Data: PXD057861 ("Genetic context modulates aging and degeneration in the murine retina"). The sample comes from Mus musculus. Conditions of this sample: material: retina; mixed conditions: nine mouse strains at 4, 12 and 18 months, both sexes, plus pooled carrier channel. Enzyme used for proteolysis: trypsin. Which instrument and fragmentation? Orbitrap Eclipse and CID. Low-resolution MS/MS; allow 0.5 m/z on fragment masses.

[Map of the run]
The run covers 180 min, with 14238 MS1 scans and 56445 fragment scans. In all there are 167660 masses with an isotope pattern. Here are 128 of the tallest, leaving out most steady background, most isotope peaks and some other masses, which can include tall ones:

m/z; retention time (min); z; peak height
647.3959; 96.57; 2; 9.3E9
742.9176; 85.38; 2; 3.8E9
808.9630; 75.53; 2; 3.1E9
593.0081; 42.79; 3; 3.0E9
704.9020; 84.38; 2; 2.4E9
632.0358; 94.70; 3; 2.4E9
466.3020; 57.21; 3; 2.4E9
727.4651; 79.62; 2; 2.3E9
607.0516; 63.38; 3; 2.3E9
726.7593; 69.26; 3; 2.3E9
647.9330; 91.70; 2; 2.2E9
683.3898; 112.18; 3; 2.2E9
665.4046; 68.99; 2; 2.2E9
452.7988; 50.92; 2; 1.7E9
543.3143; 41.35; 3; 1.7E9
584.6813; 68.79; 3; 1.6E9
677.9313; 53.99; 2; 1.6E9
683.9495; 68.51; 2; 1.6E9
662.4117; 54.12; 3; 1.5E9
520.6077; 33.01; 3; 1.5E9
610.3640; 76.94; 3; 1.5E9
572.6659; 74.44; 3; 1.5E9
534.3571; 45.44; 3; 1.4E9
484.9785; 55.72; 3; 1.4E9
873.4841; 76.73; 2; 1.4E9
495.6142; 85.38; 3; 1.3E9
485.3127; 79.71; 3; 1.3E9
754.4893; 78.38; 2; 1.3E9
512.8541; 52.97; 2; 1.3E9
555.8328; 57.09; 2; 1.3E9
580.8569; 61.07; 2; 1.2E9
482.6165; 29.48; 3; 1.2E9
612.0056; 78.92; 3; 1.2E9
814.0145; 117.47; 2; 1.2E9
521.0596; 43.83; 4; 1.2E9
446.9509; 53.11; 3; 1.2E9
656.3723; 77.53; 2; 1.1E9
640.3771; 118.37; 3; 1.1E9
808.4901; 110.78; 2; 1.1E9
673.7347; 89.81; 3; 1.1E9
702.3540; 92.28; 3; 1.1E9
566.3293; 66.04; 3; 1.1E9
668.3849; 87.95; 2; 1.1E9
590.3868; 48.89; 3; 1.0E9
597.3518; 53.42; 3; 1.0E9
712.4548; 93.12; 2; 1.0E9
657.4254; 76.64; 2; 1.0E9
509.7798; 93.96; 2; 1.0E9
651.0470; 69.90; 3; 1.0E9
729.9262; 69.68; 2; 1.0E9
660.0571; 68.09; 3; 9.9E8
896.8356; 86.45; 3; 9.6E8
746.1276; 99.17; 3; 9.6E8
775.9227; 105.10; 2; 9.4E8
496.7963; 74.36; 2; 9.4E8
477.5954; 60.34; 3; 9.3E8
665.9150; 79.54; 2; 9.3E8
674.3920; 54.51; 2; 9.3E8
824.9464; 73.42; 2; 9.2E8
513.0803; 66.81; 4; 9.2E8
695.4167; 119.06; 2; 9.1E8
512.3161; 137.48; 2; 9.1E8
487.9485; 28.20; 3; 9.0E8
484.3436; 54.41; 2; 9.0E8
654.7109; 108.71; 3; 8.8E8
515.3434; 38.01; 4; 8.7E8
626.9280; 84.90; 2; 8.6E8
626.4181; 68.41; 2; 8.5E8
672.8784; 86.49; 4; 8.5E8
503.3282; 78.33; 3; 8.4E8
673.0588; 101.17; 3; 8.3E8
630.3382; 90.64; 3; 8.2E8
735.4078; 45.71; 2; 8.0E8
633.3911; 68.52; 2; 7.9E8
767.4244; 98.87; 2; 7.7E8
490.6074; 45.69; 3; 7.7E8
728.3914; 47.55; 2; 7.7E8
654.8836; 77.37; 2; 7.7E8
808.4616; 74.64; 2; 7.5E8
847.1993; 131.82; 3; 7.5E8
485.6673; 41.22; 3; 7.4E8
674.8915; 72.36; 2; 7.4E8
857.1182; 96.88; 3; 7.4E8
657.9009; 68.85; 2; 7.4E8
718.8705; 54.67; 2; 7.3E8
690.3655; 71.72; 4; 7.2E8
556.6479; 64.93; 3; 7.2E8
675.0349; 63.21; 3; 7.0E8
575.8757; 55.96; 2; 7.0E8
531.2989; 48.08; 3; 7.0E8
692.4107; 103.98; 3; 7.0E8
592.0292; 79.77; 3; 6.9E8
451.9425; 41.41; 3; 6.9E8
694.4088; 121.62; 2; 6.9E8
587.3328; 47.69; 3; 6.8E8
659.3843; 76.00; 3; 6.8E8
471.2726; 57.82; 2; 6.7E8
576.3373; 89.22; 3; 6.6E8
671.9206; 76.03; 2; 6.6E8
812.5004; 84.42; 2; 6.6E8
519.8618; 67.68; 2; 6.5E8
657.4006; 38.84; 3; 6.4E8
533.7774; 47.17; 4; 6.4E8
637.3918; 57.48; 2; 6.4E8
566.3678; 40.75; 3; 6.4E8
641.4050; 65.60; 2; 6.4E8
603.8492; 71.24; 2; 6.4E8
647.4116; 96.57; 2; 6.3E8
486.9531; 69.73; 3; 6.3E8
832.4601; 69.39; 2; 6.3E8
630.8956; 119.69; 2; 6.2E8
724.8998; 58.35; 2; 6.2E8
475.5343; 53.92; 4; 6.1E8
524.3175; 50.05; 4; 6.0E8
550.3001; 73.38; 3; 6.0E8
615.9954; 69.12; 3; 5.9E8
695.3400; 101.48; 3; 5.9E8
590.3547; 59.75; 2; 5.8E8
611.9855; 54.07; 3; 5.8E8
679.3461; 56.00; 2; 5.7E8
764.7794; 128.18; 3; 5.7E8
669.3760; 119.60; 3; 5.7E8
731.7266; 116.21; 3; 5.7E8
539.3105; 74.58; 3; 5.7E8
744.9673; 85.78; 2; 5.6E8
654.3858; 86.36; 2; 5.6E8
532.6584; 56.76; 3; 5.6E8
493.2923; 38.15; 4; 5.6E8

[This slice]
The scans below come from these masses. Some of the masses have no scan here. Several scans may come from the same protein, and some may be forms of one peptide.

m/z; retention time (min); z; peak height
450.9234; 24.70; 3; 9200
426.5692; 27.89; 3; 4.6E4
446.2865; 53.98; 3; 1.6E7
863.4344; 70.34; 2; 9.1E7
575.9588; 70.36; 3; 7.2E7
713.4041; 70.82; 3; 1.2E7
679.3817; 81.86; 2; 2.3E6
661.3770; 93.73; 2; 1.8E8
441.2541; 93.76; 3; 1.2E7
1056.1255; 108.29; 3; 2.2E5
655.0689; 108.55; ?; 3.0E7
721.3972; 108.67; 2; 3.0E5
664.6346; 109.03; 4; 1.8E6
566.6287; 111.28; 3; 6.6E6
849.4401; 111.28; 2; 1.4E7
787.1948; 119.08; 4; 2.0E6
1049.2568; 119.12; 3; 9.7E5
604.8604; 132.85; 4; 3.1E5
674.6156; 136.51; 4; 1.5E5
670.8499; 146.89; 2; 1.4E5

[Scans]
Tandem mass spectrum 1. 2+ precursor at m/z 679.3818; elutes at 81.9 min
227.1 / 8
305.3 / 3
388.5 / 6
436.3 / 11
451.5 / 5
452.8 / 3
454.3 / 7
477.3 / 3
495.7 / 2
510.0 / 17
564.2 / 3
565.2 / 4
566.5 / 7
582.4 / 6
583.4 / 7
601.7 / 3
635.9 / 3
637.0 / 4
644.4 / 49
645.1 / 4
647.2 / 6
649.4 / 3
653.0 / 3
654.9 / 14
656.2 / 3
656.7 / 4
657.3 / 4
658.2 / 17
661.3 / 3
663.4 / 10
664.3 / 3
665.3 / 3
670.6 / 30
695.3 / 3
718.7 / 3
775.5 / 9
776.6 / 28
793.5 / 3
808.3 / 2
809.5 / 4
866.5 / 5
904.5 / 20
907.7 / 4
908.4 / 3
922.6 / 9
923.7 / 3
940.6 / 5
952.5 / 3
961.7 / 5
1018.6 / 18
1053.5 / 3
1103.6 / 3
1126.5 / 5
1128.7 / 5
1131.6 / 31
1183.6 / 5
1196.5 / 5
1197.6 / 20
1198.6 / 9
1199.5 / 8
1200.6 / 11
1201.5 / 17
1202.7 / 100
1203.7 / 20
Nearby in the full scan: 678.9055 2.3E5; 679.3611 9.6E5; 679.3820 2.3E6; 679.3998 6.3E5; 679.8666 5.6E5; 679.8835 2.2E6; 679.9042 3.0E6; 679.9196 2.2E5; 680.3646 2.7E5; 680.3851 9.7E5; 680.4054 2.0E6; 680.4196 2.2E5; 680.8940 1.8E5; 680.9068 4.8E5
Peak assignments:
| m/z | ion |
|---|---|
| 227.1 | y2 |
| 454.3 | y5 |
| 582.4 | y6 |
| 695.3 | y7 |
| 952.5 | y9 |
| 477.3 | b2 |
| 663.4 | b3 |
| 776.6 | b4 |
| 904.5 | b5 |
| 961.7 | b6 |
| 1018.6 | b7 |
| 1131.6 | b8 |
| 1202.7 | b9 |
| 436.3 | y5-H2O |
| 564.2 | y6-H2O |
| 565.2 | y6-NH3 |
| 1103.6 | a8 |
| 670.6 | precursor-H2O++ |
| 664.3 | b3 isotope |
| 1203.7 | b9 isotope |
Ranked matches:
#1 [TMTpro]-TAWLQGGLAH: secure, 99%
Protein: Rod outer segment membrane protein 1 (Rom1, P32958)

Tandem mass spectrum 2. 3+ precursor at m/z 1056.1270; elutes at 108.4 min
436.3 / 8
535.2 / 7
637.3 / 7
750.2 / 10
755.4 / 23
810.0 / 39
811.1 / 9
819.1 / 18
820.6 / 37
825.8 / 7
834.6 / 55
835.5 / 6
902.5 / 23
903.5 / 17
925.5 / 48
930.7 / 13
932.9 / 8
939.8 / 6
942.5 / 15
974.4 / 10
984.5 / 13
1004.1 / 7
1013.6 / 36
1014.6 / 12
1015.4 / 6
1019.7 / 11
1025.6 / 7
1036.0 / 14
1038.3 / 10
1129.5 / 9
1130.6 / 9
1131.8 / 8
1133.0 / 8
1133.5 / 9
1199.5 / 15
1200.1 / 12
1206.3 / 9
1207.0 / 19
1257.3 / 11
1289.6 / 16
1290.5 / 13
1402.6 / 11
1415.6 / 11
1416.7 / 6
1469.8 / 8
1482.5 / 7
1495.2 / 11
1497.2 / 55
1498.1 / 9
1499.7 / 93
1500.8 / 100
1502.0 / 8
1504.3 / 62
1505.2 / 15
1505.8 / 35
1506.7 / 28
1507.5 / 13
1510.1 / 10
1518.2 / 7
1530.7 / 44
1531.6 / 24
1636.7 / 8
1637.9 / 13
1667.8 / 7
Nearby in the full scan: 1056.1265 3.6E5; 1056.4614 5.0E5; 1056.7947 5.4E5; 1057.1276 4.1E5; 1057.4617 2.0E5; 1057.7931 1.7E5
Peak assignments:
| m/z | ion |
|---|---|
| 755.4 | y6 |
| 902.5 | y7 |
| 1129.5 | y9 |
| 1289.6 | y10 |
| 1402.6 | y11 |
| 1499.7 | y12 |
| 1636.7 | y13 |
| 819.1 | y13++ |
| 984.5 | y16++ |
| 436.3 | b1 |
| 535.2 | b2 |
| 942.5 | b5 |
| 1013.6 | b6 |
| 1199.5 | b7 |
| 1415.6 | b9 |
| 1530.7 | b10 |
| 1667.8 | b11 |
| 834.6 | b11++ |
| 939.8 | b13++ |
| 1019.7 | b14++ |
| 1133.5 | b16++ |
| 1257.3 | b18++ |
| 637.3 | y5-NH3 |
| 810.0 | y13-H2O++ |
| 930.7 | b13-H2O++ |
| 1014.6 | b6 isotope |
| 1290.5 | y10 isotope |
| 1416.7 | b9 isotope |
| 1500.8 | y12 isotope |
| 1531.6 | b10 isotope |
Ranked matches:
#1 [TMTpro]-MVC[Carbamidomethyl]C[Carbamidomethyl]SAWSEDHPIC[Carbamidomethyl]NLFTC[Carbamidomethyl]GFDR: secure, 99%
Protein: WD repeat-containing protein 37 (Wdr37, Q8CBE3)

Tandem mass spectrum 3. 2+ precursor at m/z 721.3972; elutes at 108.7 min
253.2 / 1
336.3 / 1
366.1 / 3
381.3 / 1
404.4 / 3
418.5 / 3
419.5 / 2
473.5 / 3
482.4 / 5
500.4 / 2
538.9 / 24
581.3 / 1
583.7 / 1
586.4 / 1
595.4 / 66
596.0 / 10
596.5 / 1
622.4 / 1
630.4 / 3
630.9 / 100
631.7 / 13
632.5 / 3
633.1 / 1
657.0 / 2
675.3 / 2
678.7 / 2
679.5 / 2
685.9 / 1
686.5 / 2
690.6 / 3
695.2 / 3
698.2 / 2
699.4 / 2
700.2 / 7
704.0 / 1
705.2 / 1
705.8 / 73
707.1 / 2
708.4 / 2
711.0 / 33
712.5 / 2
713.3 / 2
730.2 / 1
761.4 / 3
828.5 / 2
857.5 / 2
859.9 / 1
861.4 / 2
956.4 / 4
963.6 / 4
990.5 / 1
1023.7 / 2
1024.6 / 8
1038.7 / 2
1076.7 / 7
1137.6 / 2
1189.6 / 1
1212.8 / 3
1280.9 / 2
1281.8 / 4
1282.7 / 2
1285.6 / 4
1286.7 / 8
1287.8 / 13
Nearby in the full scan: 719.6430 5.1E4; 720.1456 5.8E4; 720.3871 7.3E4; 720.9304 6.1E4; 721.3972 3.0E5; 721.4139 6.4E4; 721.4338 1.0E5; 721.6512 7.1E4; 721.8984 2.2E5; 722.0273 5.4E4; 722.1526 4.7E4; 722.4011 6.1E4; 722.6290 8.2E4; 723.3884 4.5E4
Peak assignments:
| m/z | ion |
|---|---|
| 404.4 | b1 |
| 690.6 | b4 |
| 963.6 | b7 |
| 1076.7 | b8 |
| 473.5 | b2-H2O |
| 712.5 | precursor-H2O++ |
Ranked matches:
#1 [TMTpro]-VSQAASDLLAY: probable, 90%
Protein: Guanine nucleotide-binding protein G(I)/G(S)/G(O) subunit gamma-4 (Gng4, P50153)

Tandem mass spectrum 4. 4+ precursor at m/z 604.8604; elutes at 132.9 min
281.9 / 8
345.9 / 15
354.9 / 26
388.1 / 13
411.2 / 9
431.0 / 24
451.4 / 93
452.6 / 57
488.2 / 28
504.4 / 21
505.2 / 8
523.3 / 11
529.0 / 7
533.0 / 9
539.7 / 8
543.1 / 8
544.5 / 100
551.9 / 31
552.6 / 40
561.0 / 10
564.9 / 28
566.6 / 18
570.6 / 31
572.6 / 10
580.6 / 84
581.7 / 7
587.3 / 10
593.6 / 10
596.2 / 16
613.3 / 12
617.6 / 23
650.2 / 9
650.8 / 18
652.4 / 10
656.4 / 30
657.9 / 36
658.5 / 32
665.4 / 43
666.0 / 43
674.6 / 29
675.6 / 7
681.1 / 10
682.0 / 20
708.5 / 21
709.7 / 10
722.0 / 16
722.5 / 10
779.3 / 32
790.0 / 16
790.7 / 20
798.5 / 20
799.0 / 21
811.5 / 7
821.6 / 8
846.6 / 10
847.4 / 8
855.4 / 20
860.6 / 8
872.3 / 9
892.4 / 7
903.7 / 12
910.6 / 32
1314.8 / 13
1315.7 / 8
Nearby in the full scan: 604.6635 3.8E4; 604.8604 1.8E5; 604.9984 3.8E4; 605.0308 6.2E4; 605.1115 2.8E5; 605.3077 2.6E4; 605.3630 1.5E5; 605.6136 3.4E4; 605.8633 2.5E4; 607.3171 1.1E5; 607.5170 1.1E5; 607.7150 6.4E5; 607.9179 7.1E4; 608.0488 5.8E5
Peak assignments:
| m/z | ion |
|---|---|
| 451.4 | y1 |
| 580.6 | y2 |
| 708.5 | y3 |
| 354.9 | y3++ |
| 821.6 | y4 |
| 551.9 | y7++ |
| 665.4 | y9++ |
| 722.0 | y10++ |
| 779.3 | y11++ |
| 872.3 | y12++ |
| 504.4 | b2 |
| 617.6 | b3 |
| 674.6 | b4 |
| 860.6 | b5 |
| 431.0 | b5++ |
| 544.5 | b7++ |
| 1314.8 | b9 |
| 657.9 | b9++ |
| 798.5 | b12++ |
| 855.4 | b13++ |
| 505.2 | b2 isotope |
| 581.7 | y2 isotope |
| 675.6 | b4 isotope |
| 709.7 | y3 isotope |
| 1315.7 | b9 isotope |
Ranked matches:
#1 [TMTpro]-QAIGWNINIPALLQEK[TMTpro]: secure, 99%
Protein: WD repeat-containing protein 37 (Wdr37, Q8CBE3)

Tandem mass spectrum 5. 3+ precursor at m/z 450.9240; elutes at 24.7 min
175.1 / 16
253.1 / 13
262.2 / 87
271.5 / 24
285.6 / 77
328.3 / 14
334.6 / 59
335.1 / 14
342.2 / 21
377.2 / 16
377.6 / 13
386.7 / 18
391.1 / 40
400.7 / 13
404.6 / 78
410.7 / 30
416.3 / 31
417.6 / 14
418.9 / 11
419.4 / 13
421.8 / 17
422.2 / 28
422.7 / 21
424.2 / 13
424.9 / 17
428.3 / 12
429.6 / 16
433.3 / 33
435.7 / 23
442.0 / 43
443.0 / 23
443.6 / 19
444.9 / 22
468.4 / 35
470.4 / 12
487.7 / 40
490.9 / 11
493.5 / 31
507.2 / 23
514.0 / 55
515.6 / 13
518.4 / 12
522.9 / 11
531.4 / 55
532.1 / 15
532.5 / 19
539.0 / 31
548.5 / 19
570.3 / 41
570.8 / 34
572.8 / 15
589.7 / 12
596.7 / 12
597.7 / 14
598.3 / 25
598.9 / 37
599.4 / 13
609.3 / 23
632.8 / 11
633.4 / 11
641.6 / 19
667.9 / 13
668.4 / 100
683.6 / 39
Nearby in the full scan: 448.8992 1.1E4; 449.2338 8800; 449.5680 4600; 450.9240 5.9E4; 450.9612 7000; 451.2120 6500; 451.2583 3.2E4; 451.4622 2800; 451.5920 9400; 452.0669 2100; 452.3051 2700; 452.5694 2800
Peak assignments:
| m/z | ion |
|---|---|
| 416.3 | y4 |
| 531.4 | y5 |
| 668.4 | y6 |
| 334.6 | y6++ |
| 391.1 | y7++ |
| 433.3 | b1 |
| 683.6 | b3 |
| 410.7 | b4++ |
| 468.4 | b5++ |
Ranked matches:
#1 [TMTpro]-QHIHDGALR: secure, 99%
Protein: Mannosyl-oligosaccharide glucosidase (Mogs, Q80UM7)

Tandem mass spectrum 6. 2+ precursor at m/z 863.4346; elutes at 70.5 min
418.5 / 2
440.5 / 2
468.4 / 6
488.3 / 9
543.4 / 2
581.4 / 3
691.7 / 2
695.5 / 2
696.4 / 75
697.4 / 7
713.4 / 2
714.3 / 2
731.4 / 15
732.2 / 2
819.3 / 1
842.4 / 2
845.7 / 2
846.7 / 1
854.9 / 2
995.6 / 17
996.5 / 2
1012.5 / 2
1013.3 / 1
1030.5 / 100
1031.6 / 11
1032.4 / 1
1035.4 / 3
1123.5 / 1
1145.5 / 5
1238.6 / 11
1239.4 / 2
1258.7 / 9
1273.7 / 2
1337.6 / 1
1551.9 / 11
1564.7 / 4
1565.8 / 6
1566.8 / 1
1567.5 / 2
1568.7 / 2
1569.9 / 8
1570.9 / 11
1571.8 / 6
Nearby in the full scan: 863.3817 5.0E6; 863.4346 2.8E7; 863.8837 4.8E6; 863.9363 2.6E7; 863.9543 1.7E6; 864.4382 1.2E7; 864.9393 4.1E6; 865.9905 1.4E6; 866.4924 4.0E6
Peak assignments:
| m/z | ion |
|---|---|
| 488.3 | y4 |
| 731.4 | y6 |
| 1030.5 | y9 |
| 1145.5 | y10 |
| 1258.7 | y11 |
| 468.4 | b1 |
| 581.4 | b2 |
| 696.4 | b3 |
| 995.6 | b6 |
| 1238.6 | b8 |
| 1551.9 | b11 |
| 713.4 | y6-H2O |
| 1012.5 | y9-H2O |
| 697.4 | b3 isotope |
| 996.5 | b6 isotope |
| 1013.3 | y9-H2O isotope |
| 1031.6 | y9 isotope |
| 1239.4 | b8 isotope |
Ranked matches:
#1 [TMTpro]-YLDPSDQDVVDR: secure, 99%
Protein: Rod outer segment membrane protein 1 (Rom1, P32958)

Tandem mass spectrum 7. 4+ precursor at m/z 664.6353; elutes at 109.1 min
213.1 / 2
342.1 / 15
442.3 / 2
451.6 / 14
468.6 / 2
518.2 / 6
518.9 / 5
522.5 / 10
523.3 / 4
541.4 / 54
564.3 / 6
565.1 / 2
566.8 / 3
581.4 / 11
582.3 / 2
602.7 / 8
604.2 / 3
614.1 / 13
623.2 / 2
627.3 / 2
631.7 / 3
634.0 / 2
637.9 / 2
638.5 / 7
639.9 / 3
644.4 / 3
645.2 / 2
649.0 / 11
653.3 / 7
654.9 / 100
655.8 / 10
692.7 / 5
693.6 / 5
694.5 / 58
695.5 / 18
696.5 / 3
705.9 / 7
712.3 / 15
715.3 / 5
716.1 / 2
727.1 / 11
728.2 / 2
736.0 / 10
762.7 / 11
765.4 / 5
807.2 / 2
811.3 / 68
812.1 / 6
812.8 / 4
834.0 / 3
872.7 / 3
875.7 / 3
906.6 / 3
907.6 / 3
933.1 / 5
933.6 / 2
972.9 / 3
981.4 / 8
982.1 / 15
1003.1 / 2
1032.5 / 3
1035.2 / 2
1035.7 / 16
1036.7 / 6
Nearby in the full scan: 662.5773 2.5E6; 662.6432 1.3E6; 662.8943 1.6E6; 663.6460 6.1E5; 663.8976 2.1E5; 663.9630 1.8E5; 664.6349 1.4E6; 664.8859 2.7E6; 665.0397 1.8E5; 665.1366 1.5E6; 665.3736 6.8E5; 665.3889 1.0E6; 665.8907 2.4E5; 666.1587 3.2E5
Peak assignments:
| m/z | ion |
|---|---|
| 451.6 | y1 |
| 522.5 | y2 |
| 614.1 | y8++ |
| 727.1 | y10++ |
| 762.7 | y11++ |
| 811.3 | y12++ |
| 541.4 | y12+++ |
| 933.1 | y14++ |
| 981.4 | y15++ |
| 654.9 | y15+++ |
| 581.4 | b2 |
| 694.5 | b3 |
| 906.6 | b5 |
| 1035.7 | b6 |
| 523.3 | y2 isotope |
| 582.3 | b2 isotope |
| 695.5 | b3 isotope |
| 1036.7 | b6 isotope |
Ranked matches:
#1 [TMTpro]-YILPDEPAIIVHPNWAAK[TMTpro]: secure, 99%
Protein: Cell division cycle and apoptosis regulator protein 1 (Ccar1, Q8CH18)

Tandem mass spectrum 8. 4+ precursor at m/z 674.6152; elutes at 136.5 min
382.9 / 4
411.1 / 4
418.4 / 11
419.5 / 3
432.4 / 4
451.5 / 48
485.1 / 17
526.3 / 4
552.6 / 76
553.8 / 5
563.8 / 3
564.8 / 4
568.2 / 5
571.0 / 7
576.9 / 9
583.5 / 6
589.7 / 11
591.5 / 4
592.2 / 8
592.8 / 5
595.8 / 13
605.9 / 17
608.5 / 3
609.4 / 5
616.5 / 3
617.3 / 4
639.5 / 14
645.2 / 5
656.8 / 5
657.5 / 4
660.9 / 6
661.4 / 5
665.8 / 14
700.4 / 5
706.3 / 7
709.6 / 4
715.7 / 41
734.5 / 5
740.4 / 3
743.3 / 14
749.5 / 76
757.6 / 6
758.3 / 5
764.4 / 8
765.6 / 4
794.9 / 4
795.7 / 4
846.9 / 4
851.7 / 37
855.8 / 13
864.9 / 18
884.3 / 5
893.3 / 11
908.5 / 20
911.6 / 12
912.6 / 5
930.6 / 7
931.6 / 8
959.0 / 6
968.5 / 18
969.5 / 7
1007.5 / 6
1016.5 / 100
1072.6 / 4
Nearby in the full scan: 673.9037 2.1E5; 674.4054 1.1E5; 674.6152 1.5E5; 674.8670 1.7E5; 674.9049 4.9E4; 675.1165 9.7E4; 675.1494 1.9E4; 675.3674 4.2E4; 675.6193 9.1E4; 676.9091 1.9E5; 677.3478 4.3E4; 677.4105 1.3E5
Peak assignments:
| m/z | ion |
|---|---|
| 451.5 | y1 |
| 552.6 | y2 |
| 665.8 | y3 |
| 864.9 | y14++ |
| 893.3 | y15++ |
| 418.4 | b1 |
| 764.4 | b3 |
| 911.6 | b4 |
| 968.5 | b5 |
| 485.1 | b5++ |
| 851.7 | b13++ |
| 1016.5 | b16++ |
| 855.8 | y14-H2O++ |
| 419.5 | b1 isotope |
| 765.6 | b3 isotope |
| 912.6 | b4 isotope |
| 969.5 | b5 isotope |
Ranked matches:
#1 [TMTpro]-IWC[Carbamidomethyl]FGPD[Dehydrated]GTGPNILTDITK[TMTpro]: uncertain, 50%
#2 [TMTpro]-IWC[Carbamidomethyl]FGPDGT[Dehydrated]GPNILTDITK[TMTpro]: outside chance, 30%
The site of the modification is ambiguous.
Protein: Elongation factor 2 (Eef2, P58252)

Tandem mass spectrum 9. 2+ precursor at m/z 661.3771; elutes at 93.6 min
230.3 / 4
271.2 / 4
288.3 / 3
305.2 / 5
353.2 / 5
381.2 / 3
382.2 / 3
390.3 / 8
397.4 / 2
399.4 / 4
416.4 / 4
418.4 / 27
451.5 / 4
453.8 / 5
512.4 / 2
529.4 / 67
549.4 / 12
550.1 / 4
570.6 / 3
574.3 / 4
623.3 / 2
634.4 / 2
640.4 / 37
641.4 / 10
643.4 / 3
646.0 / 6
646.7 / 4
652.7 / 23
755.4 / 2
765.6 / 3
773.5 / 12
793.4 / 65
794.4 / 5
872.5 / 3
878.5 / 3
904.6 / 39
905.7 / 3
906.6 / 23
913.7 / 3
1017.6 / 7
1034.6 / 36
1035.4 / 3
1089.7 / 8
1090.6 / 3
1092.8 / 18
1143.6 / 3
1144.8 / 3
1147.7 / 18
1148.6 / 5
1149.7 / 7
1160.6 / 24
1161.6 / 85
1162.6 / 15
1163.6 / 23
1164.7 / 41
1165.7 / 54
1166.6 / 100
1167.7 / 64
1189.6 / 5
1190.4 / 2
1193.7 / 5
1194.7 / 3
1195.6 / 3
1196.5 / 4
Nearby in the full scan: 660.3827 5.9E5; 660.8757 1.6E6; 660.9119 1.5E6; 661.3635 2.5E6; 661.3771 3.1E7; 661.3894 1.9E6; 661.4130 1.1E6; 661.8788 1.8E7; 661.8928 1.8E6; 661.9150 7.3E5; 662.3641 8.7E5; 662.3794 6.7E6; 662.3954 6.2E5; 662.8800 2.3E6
Peak assignments:
| m/z | ion |
|---|---|
| 288.3 | y2 |
| 416.4 | y3 |
| 529.4 | y4 |
| 773.5 | y6 |
| 904.6 | y7 |
| 418.4 | b1 |
| 549.4 | b2 |
| 793.4 | b4 |
| 906.6 | b5 |
| 1034.6 | b6 |
| 1147.7 | b7 |
| 271.2 | y2-NH3 |
| 512.4 | y4-NH3 |
| 755.4 | y6-H2O |
| 1017.6 | b6-NH3 |
| 390.3 | a1 |
| 652.7 | precursor-H2O++ |
| 794.4 | b4 isotope |
| 905.7 | y7 isotope |
| 1148.6 | b7 isotope |
Ranked matches:
#1 [TMTpro]-LMDELQLR: secure, 99%
Protein: Rod outer segment membrane protein 1 (Rom1, P32958)

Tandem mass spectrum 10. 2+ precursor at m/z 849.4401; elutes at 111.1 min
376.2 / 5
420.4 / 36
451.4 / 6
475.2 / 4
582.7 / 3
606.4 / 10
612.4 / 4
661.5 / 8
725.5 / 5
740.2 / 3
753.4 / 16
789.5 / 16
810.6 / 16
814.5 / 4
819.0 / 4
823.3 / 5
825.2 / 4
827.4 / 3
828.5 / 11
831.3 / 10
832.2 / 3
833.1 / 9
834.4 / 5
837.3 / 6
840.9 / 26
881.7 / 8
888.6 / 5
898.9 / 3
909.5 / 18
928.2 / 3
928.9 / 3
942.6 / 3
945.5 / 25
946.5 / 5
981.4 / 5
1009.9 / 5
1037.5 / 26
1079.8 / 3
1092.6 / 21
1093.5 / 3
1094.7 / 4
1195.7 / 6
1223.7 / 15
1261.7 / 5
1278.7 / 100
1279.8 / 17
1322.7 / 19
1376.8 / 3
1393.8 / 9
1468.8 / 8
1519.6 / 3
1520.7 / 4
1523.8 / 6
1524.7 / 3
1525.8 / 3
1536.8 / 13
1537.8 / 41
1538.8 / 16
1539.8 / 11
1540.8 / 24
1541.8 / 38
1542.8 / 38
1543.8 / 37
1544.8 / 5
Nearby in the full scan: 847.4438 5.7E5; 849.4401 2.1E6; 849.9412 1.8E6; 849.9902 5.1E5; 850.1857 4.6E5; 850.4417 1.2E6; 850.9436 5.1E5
Peak assignments:
| m/z | ion |
|---|---|
| 376.2 | y3 |
| 475.2 | y4 |
| 661.5 | y5 |
| 789.5 | y6 |
| 888.6 | y7 |
| 945.5 | y8 |
| 1092.6 | y9 |
| 1278.7 | y10 |
| 420.4 | b1 |
| 606.4 | b2 |
| 753.4 | b3 |
| 810.6 | b4 |
| 909.5 | b5 |
| 1037.5 | b6 |
| 1223.7 | b7 |
| 1322.7 | b8 |
| 1523.8 | b10 |
| 1261.7 | y10-NH3 |
| 725.5 | a3 |
| 1195.7 | a7 |
| 946.5 | y8 isotope |
| 1093.5 | y9 isotope |
| 1279.8 | y10 isotope |
| 1524.7 | b10 isotope |
Ranked matches:
#1 [TMTpro]-DWFGVQWVSNR: secure, 99%
Protein: Rod outer segment membrane protein 1 (Rom1, P32958)

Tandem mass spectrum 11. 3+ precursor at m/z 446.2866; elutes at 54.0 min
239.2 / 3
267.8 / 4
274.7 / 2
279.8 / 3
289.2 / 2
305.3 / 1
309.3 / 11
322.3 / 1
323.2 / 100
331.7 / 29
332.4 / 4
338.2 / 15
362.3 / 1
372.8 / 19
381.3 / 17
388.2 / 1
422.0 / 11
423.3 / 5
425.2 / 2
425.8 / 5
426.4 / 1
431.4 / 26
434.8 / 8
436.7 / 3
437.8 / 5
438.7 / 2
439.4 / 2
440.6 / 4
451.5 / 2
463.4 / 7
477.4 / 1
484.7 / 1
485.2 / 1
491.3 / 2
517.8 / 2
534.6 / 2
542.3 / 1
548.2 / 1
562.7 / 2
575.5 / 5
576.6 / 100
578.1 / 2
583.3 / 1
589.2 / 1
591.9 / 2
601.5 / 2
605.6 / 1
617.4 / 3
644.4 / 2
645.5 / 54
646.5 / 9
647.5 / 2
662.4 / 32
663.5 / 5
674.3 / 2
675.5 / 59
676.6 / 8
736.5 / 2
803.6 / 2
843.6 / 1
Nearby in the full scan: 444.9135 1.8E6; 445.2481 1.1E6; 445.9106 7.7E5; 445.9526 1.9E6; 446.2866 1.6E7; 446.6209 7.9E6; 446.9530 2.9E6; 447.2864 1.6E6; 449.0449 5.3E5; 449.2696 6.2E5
Peak assignments:
| m/z | ion |
|---|---|
| 274.7 | y2++ |
| 662.4 | y4 |
| 331.7 | y4++ |
| 437.8 | y6++ |
| 463.4 | b2 |
| 675.5 | b4 |
| 338.2 | b4++ |
| 434.8 | b7-H2O++ |
| 663.5 | y4 isotope |
| 676.6 | b4 isotope |
Ranked matches:
#1 [TMTpro]-GTVLGGPK[TMTpro]: secure, 99%
Protein: Cathepsin B (Ctsb, P10605)

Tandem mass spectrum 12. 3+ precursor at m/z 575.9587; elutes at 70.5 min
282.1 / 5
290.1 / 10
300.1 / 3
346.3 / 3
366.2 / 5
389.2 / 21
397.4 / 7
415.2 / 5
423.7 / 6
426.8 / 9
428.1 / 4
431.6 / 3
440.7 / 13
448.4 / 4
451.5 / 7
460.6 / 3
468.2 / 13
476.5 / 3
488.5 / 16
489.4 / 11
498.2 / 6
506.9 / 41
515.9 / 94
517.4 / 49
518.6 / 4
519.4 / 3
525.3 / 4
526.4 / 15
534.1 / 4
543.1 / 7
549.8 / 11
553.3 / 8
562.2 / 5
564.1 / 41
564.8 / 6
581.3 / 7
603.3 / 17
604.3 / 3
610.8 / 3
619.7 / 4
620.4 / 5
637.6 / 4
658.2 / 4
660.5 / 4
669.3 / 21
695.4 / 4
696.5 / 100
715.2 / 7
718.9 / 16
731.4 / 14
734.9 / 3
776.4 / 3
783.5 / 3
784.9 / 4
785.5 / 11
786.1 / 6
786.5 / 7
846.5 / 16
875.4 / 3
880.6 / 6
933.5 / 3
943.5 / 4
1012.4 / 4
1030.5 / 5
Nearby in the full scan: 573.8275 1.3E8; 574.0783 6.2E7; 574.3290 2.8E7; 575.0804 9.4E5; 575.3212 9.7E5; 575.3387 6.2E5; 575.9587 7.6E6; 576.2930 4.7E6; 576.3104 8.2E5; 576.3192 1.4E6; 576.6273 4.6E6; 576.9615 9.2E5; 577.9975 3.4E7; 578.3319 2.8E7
Same neutral mass as scan 6, in a different charge state and at about the same time. Shared peaks include scan 6's b1, b2, b3, y4, y6 and y9.
Peak assignments:
| m/z | ion |
|---|---|
| 290.1 | y2 |
| 389.2 | y3 |
| 488.5 | y4 |
| 603.3 | y5 |
| 731.4 | y6 |
| 846.5 | y7 |
| 423.7 | y7++ |
| 933.5 | y8 |
| 1030.5 | y9 |
| 515.9 | y9++ |
| 468.2 | b1 |
| 581.3 | b2 |
| 696.5 | b3 |
| 880.6 | b5 |
| 440.7 | b5++ |
| 669.3 | b9++ |
| 718.9 | b10++ |
| 506.9 | y9-H2O++ |
| 604.3 | y5 isotope |
Ranked matches:
#1 [TMTpro]-YLDPSDQDVVDR: secure, 99%
Protein: Rod outer segment membrane protein 1 (Rom1, P32958)

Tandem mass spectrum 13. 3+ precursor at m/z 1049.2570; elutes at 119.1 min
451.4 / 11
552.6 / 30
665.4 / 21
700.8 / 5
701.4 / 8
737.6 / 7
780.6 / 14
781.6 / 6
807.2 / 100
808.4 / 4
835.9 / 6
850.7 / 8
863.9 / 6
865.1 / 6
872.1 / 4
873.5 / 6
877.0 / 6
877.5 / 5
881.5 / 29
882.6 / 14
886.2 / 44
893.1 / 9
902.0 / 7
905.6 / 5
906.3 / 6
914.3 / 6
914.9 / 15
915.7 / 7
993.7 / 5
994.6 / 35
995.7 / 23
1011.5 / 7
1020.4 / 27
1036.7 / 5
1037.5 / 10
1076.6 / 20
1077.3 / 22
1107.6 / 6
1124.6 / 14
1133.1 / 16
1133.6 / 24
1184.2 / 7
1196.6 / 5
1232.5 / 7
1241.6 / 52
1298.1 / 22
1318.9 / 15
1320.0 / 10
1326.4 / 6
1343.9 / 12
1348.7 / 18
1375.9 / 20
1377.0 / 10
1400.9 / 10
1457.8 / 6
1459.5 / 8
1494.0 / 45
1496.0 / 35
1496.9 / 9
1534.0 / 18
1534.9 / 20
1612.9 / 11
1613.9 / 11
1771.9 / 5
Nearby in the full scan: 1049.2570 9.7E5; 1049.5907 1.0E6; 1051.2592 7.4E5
Peak assignments:
| m/z | ion |
|---|---|
| 451.4 | y1 |
| 552.6 | y2 |
| 665.4 | y3 |
| 780.6 | y4 |
| 881.5 | y5 |
| 994.6 | y6 |
| 1107.6 | y7 |
| 1318.9 | y9 |
| 1375.9 | y10 |
| 1534.0 | y12 |
| 873.5 | y14++ |
| 902.0 | y15++ |
| 737.6 | b1 |
| 850.7 | b2 |
| 1036.7 | b3 |
| 1343.9 | b5 |
| 1400.9 | b6 |
| 1612.9 | b8 |
| 807.2 | b8++ |
| 835.9 | b9++ |
| 886.2 | b10++ |
| 914.9 | b11++ |
| 1020.4 | b13++ |
| 1076.6 | b14++ |
| 1133.6 | b15++ |
| 1241.6 | b17++ |
| 1298.1 | b18++ |
| 1348.7 | b19++ |
| 893.1 | y15-H2O++ |
| 877.0 | b10-H2O++ |
| 905.6 | b11-H2O++ |
| 1124.6 | b15-H2O++ or b15-NH3++ |
| 781.6 | y4 isotope |
| 882.6 | y5 isotope |
| 995.7 | y6 isotope |
| 1320.0 | y9 isotope |
| 1377.0 | y10 isotope |
| 1534.9 | y12 isotope |
| 1613.9 | b8 isotope |
Ranked matches:
#1 [TMTpro]-K[TMTpro]IWC[Carbamidomethyl]FGPDGTGPNILTDITK[TMTpro]: secure, 99%
Protein: Elongation factor 2 (Eef2, P58252)

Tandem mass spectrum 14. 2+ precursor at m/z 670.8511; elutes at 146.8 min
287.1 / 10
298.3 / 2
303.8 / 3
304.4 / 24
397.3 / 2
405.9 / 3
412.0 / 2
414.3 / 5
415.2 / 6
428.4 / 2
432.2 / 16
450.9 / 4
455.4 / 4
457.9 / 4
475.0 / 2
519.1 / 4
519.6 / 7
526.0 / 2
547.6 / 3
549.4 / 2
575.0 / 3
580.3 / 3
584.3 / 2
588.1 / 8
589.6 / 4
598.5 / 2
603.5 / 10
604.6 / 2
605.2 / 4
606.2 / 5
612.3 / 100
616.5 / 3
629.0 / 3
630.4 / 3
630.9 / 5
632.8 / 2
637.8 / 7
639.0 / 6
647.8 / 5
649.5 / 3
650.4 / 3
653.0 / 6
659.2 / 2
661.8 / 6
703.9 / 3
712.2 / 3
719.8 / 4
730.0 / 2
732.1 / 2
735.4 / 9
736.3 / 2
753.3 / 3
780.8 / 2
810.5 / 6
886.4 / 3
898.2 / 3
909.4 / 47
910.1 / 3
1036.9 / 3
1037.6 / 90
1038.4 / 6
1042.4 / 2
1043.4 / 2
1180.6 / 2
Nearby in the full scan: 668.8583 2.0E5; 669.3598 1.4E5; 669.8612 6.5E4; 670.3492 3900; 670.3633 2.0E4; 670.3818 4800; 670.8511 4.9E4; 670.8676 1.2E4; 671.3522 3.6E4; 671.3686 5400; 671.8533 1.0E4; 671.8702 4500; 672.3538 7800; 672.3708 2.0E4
Compared with scan 10, this peptide measures about 357.18 Da lighter. The peaks in common include that scan's b2, b3, b4, b5 and b6. Moved by the same mass: that scan's y5 to 304.4 (y2 here), y6 to 432.2 (y3 here).
Peak assignments:
| m/z | ion |
|---|---|
| 304.4 | y2 |
| 432.2 | y3 |
| 606.2 | b2 |
| 753.3 | b3 |
| 810.5 | b4 |
| 909.4 | b5 |
| 1037.6 | b6 |
| 287.1 | y2-NH3 |
| 415.2 | y3-NH3 |
| 588.1 | y5 or b2-H2O |
| 735.4 | y6 or b3-H2O |
Ranked matches:
#1 [TMTpro]-DWFGVQWV: secure, 99%
Protein: Rod outer segment membrane protein 1 (Rom1, P32958)

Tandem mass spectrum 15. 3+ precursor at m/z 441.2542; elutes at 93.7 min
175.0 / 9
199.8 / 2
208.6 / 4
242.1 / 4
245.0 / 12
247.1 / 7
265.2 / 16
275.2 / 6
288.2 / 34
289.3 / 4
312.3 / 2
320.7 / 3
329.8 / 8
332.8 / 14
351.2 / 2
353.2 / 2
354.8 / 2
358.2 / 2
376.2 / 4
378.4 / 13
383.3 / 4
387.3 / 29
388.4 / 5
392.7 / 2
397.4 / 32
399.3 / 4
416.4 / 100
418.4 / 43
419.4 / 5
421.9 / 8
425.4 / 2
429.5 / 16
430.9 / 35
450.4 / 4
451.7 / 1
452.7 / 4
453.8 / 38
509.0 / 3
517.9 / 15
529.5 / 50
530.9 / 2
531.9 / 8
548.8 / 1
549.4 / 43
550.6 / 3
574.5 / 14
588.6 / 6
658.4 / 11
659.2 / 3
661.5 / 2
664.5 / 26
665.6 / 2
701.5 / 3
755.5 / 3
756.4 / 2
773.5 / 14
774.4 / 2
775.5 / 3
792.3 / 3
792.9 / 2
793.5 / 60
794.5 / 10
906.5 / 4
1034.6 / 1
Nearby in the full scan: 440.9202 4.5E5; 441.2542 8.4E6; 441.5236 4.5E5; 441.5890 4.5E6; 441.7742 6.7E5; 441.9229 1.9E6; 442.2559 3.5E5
The same neutral mass as scan 9, at another charge and at about the same time. The peaks in common include that scan's b2, b4, b5, b6, y2, y3, y4 and y6.
Peak assignments:
| m/z | ion |
|---|---|
| 175.0 | y1 |
| 288.2 | y2 |
| 416.4 | y3 |
| 529.5 | y4 |
| 265.2 | y4++ |
| 658.4 | y5 |
| 329.8 | y5++ |
| 773.5 | y6 |
| 387.3 | y6++ |
| 452.7 | y7++ |
| 418.4 | b1 |
| 549.4 | b2 |
| 664.5 | b3 |
| 332.8 | b3++ |
| 793.5 | b4 |
| 397.4 | b4++ |
| 906.5 | b5 |
| 453.8 | b5++ |
| 1034.6 | b6 |
| 517.9 | b6++ |
| 574.5 | b7++ |
| 399.3 | y3-NH3 |
| 320.7 | y5-H2O++ |
| 378.4 | y6-H2O++ |
| 775.5 | b4-H2O |
| 419.4 | b1 isotope |
| 550.6 | b2 isotope |
| 659.2 | y5 isotope |
| 665.6 | b3 isotope |
| 774.4 | y6 isotope |
| 794.5 | b4 isotope |
Ranked matches:
#1 [TMTpro]-LMDELQLR: secure, 99%
Protein: Rod outer segment membrane protein 1 (Rom1, P32958)

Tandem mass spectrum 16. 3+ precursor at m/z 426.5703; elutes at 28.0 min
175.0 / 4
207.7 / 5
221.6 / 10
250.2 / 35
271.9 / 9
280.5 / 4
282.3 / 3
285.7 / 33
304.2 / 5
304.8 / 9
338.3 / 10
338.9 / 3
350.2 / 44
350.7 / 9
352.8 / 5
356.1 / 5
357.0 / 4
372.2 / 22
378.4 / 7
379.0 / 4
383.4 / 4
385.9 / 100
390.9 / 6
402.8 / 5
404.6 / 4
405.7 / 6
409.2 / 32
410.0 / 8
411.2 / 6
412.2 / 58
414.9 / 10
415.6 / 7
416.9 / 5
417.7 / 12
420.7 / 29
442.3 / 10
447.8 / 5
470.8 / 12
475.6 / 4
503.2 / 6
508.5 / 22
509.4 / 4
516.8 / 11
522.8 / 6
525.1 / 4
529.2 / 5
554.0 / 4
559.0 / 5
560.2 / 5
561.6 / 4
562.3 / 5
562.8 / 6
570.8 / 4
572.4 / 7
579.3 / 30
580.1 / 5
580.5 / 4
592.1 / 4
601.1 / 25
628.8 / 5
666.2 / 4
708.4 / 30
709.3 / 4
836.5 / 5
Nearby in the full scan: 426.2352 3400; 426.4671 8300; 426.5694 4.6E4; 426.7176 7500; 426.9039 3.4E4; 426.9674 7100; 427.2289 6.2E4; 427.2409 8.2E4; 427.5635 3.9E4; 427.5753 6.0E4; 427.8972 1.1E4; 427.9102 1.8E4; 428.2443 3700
Peak assignments:
| m/z | ion |
|---|---|
| 338.3 | y2 |
| 409.2 | y3 |
| 508.5 | y4 |
| 579.3 | y5 |
| 708.4 | y6 |
| 836.5 | y8 |
| 442.3 | b1 |
| 221.6 | b1++ |
| 250.2 | b2++ |
| 285.7 | b3++ |
| 350.2 | b4++ |
| 385.9 | b5++ |
| 470.8 | b7++ |
| 420.7 | precursor-H2O+++ |
| 410.0 | y3 isotope |
| 509.4 | y4 isotope |
| 709.3 | y6 isotope |
Ranked matches:
#1 [TMTpro]-HGAEAVAYR: secure, 99%
Protein: Centrosomal protein of 170 kDa protein B (Cep170b, Q80U49)

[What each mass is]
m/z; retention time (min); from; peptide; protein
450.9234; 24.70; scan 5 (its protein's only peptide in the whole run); [TMTpro]-QHIHDGALR; Mogs (rests on one peptide)
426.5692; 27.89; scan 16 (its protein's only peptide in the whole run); [TMTpro]-HGAEAVAYR; Cep170b (rests on one peptide)
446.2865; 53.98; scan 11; [TMTpro]-GTVLGGPK[TMTpro]; Ctsb
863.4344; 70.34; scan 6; [TMTpro]-YLDPSDQDVVDR; Rom1
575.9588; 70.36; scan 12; [TMTpro]-YLDPSDQDVVDR; Rom1
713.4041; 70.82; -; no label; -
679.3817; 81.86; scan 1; [TMTpro]-TAWLQGGLAH; Rom1
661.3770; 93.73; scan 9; [TMTpro]-LMDELQLR; Rom1
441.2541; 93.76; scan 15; [TMTpro]-LMDELQLR; Rom1
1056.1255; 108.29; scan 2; [TMTpro]-MVC[Carbamidomethyl]C[Carbamidomethyl]SAWSEDHPIC[Carbamidomethyl]NLFTC[Carbamidomethyl]GFDR; Wdr37
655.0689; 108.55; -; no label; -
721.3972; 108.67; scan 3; [TMTpro]-VSQAASDLLAY; Gng4
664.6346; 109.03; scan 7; [TMTpro]-YILPDEPAIIVHPNWAAK[TMTpro]; Ccar1
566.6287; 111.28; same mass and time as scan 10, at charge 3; [TMTpro]-DWFGVQWVSNR; Rom1
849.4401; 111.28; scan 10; [TMTpro]-DWFGVQWVSNR; Rom1
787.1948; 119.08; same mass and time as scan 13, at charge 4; [TMTpro]-K[TMTpro]IWC[Carbamidomethyl]FGPDGTGPNILTDITK[TMTpro]; Eef2
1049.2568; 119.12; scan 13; [TMTpro]-K[TMTpro]IWC[Carbamidomethyl]FGPDGTGPNILTDITK[TMTpro]; Eef2
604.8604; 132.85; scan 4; [TMTpro]-QAIGWNINIPALLQEK[TMTpro]; Wdr37
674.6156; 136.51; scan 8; [TMTpro]-IWC[Carbamidomethyl]FGPD[Dehydrated]GTGPNILTDITK[TMTpro] (site uncertain); Eef2
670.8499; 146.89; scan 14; [TMTpro]-DWFGVQWV; Rom1

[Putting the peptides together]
- Scans 1, 6, 9, 10, 12, 14 and 15: 5 peptides of Rod outer segment membrane protein 1 (Rom1, P32958). These scans cover residues 158-165, 176-198 and 321-330 of its 351 residues.
- Scans 2 and 4: 2 peptides of WD repeat-containing protein 37 (Wdr37, Q8CBE3). These scans cover residues 458-496 of its 496 residues.
- Scans 8 and 13: 2 peptides of Elongation factor 2 (Eef2, P58252). These scans cover residues 648-667 of its 858 residues.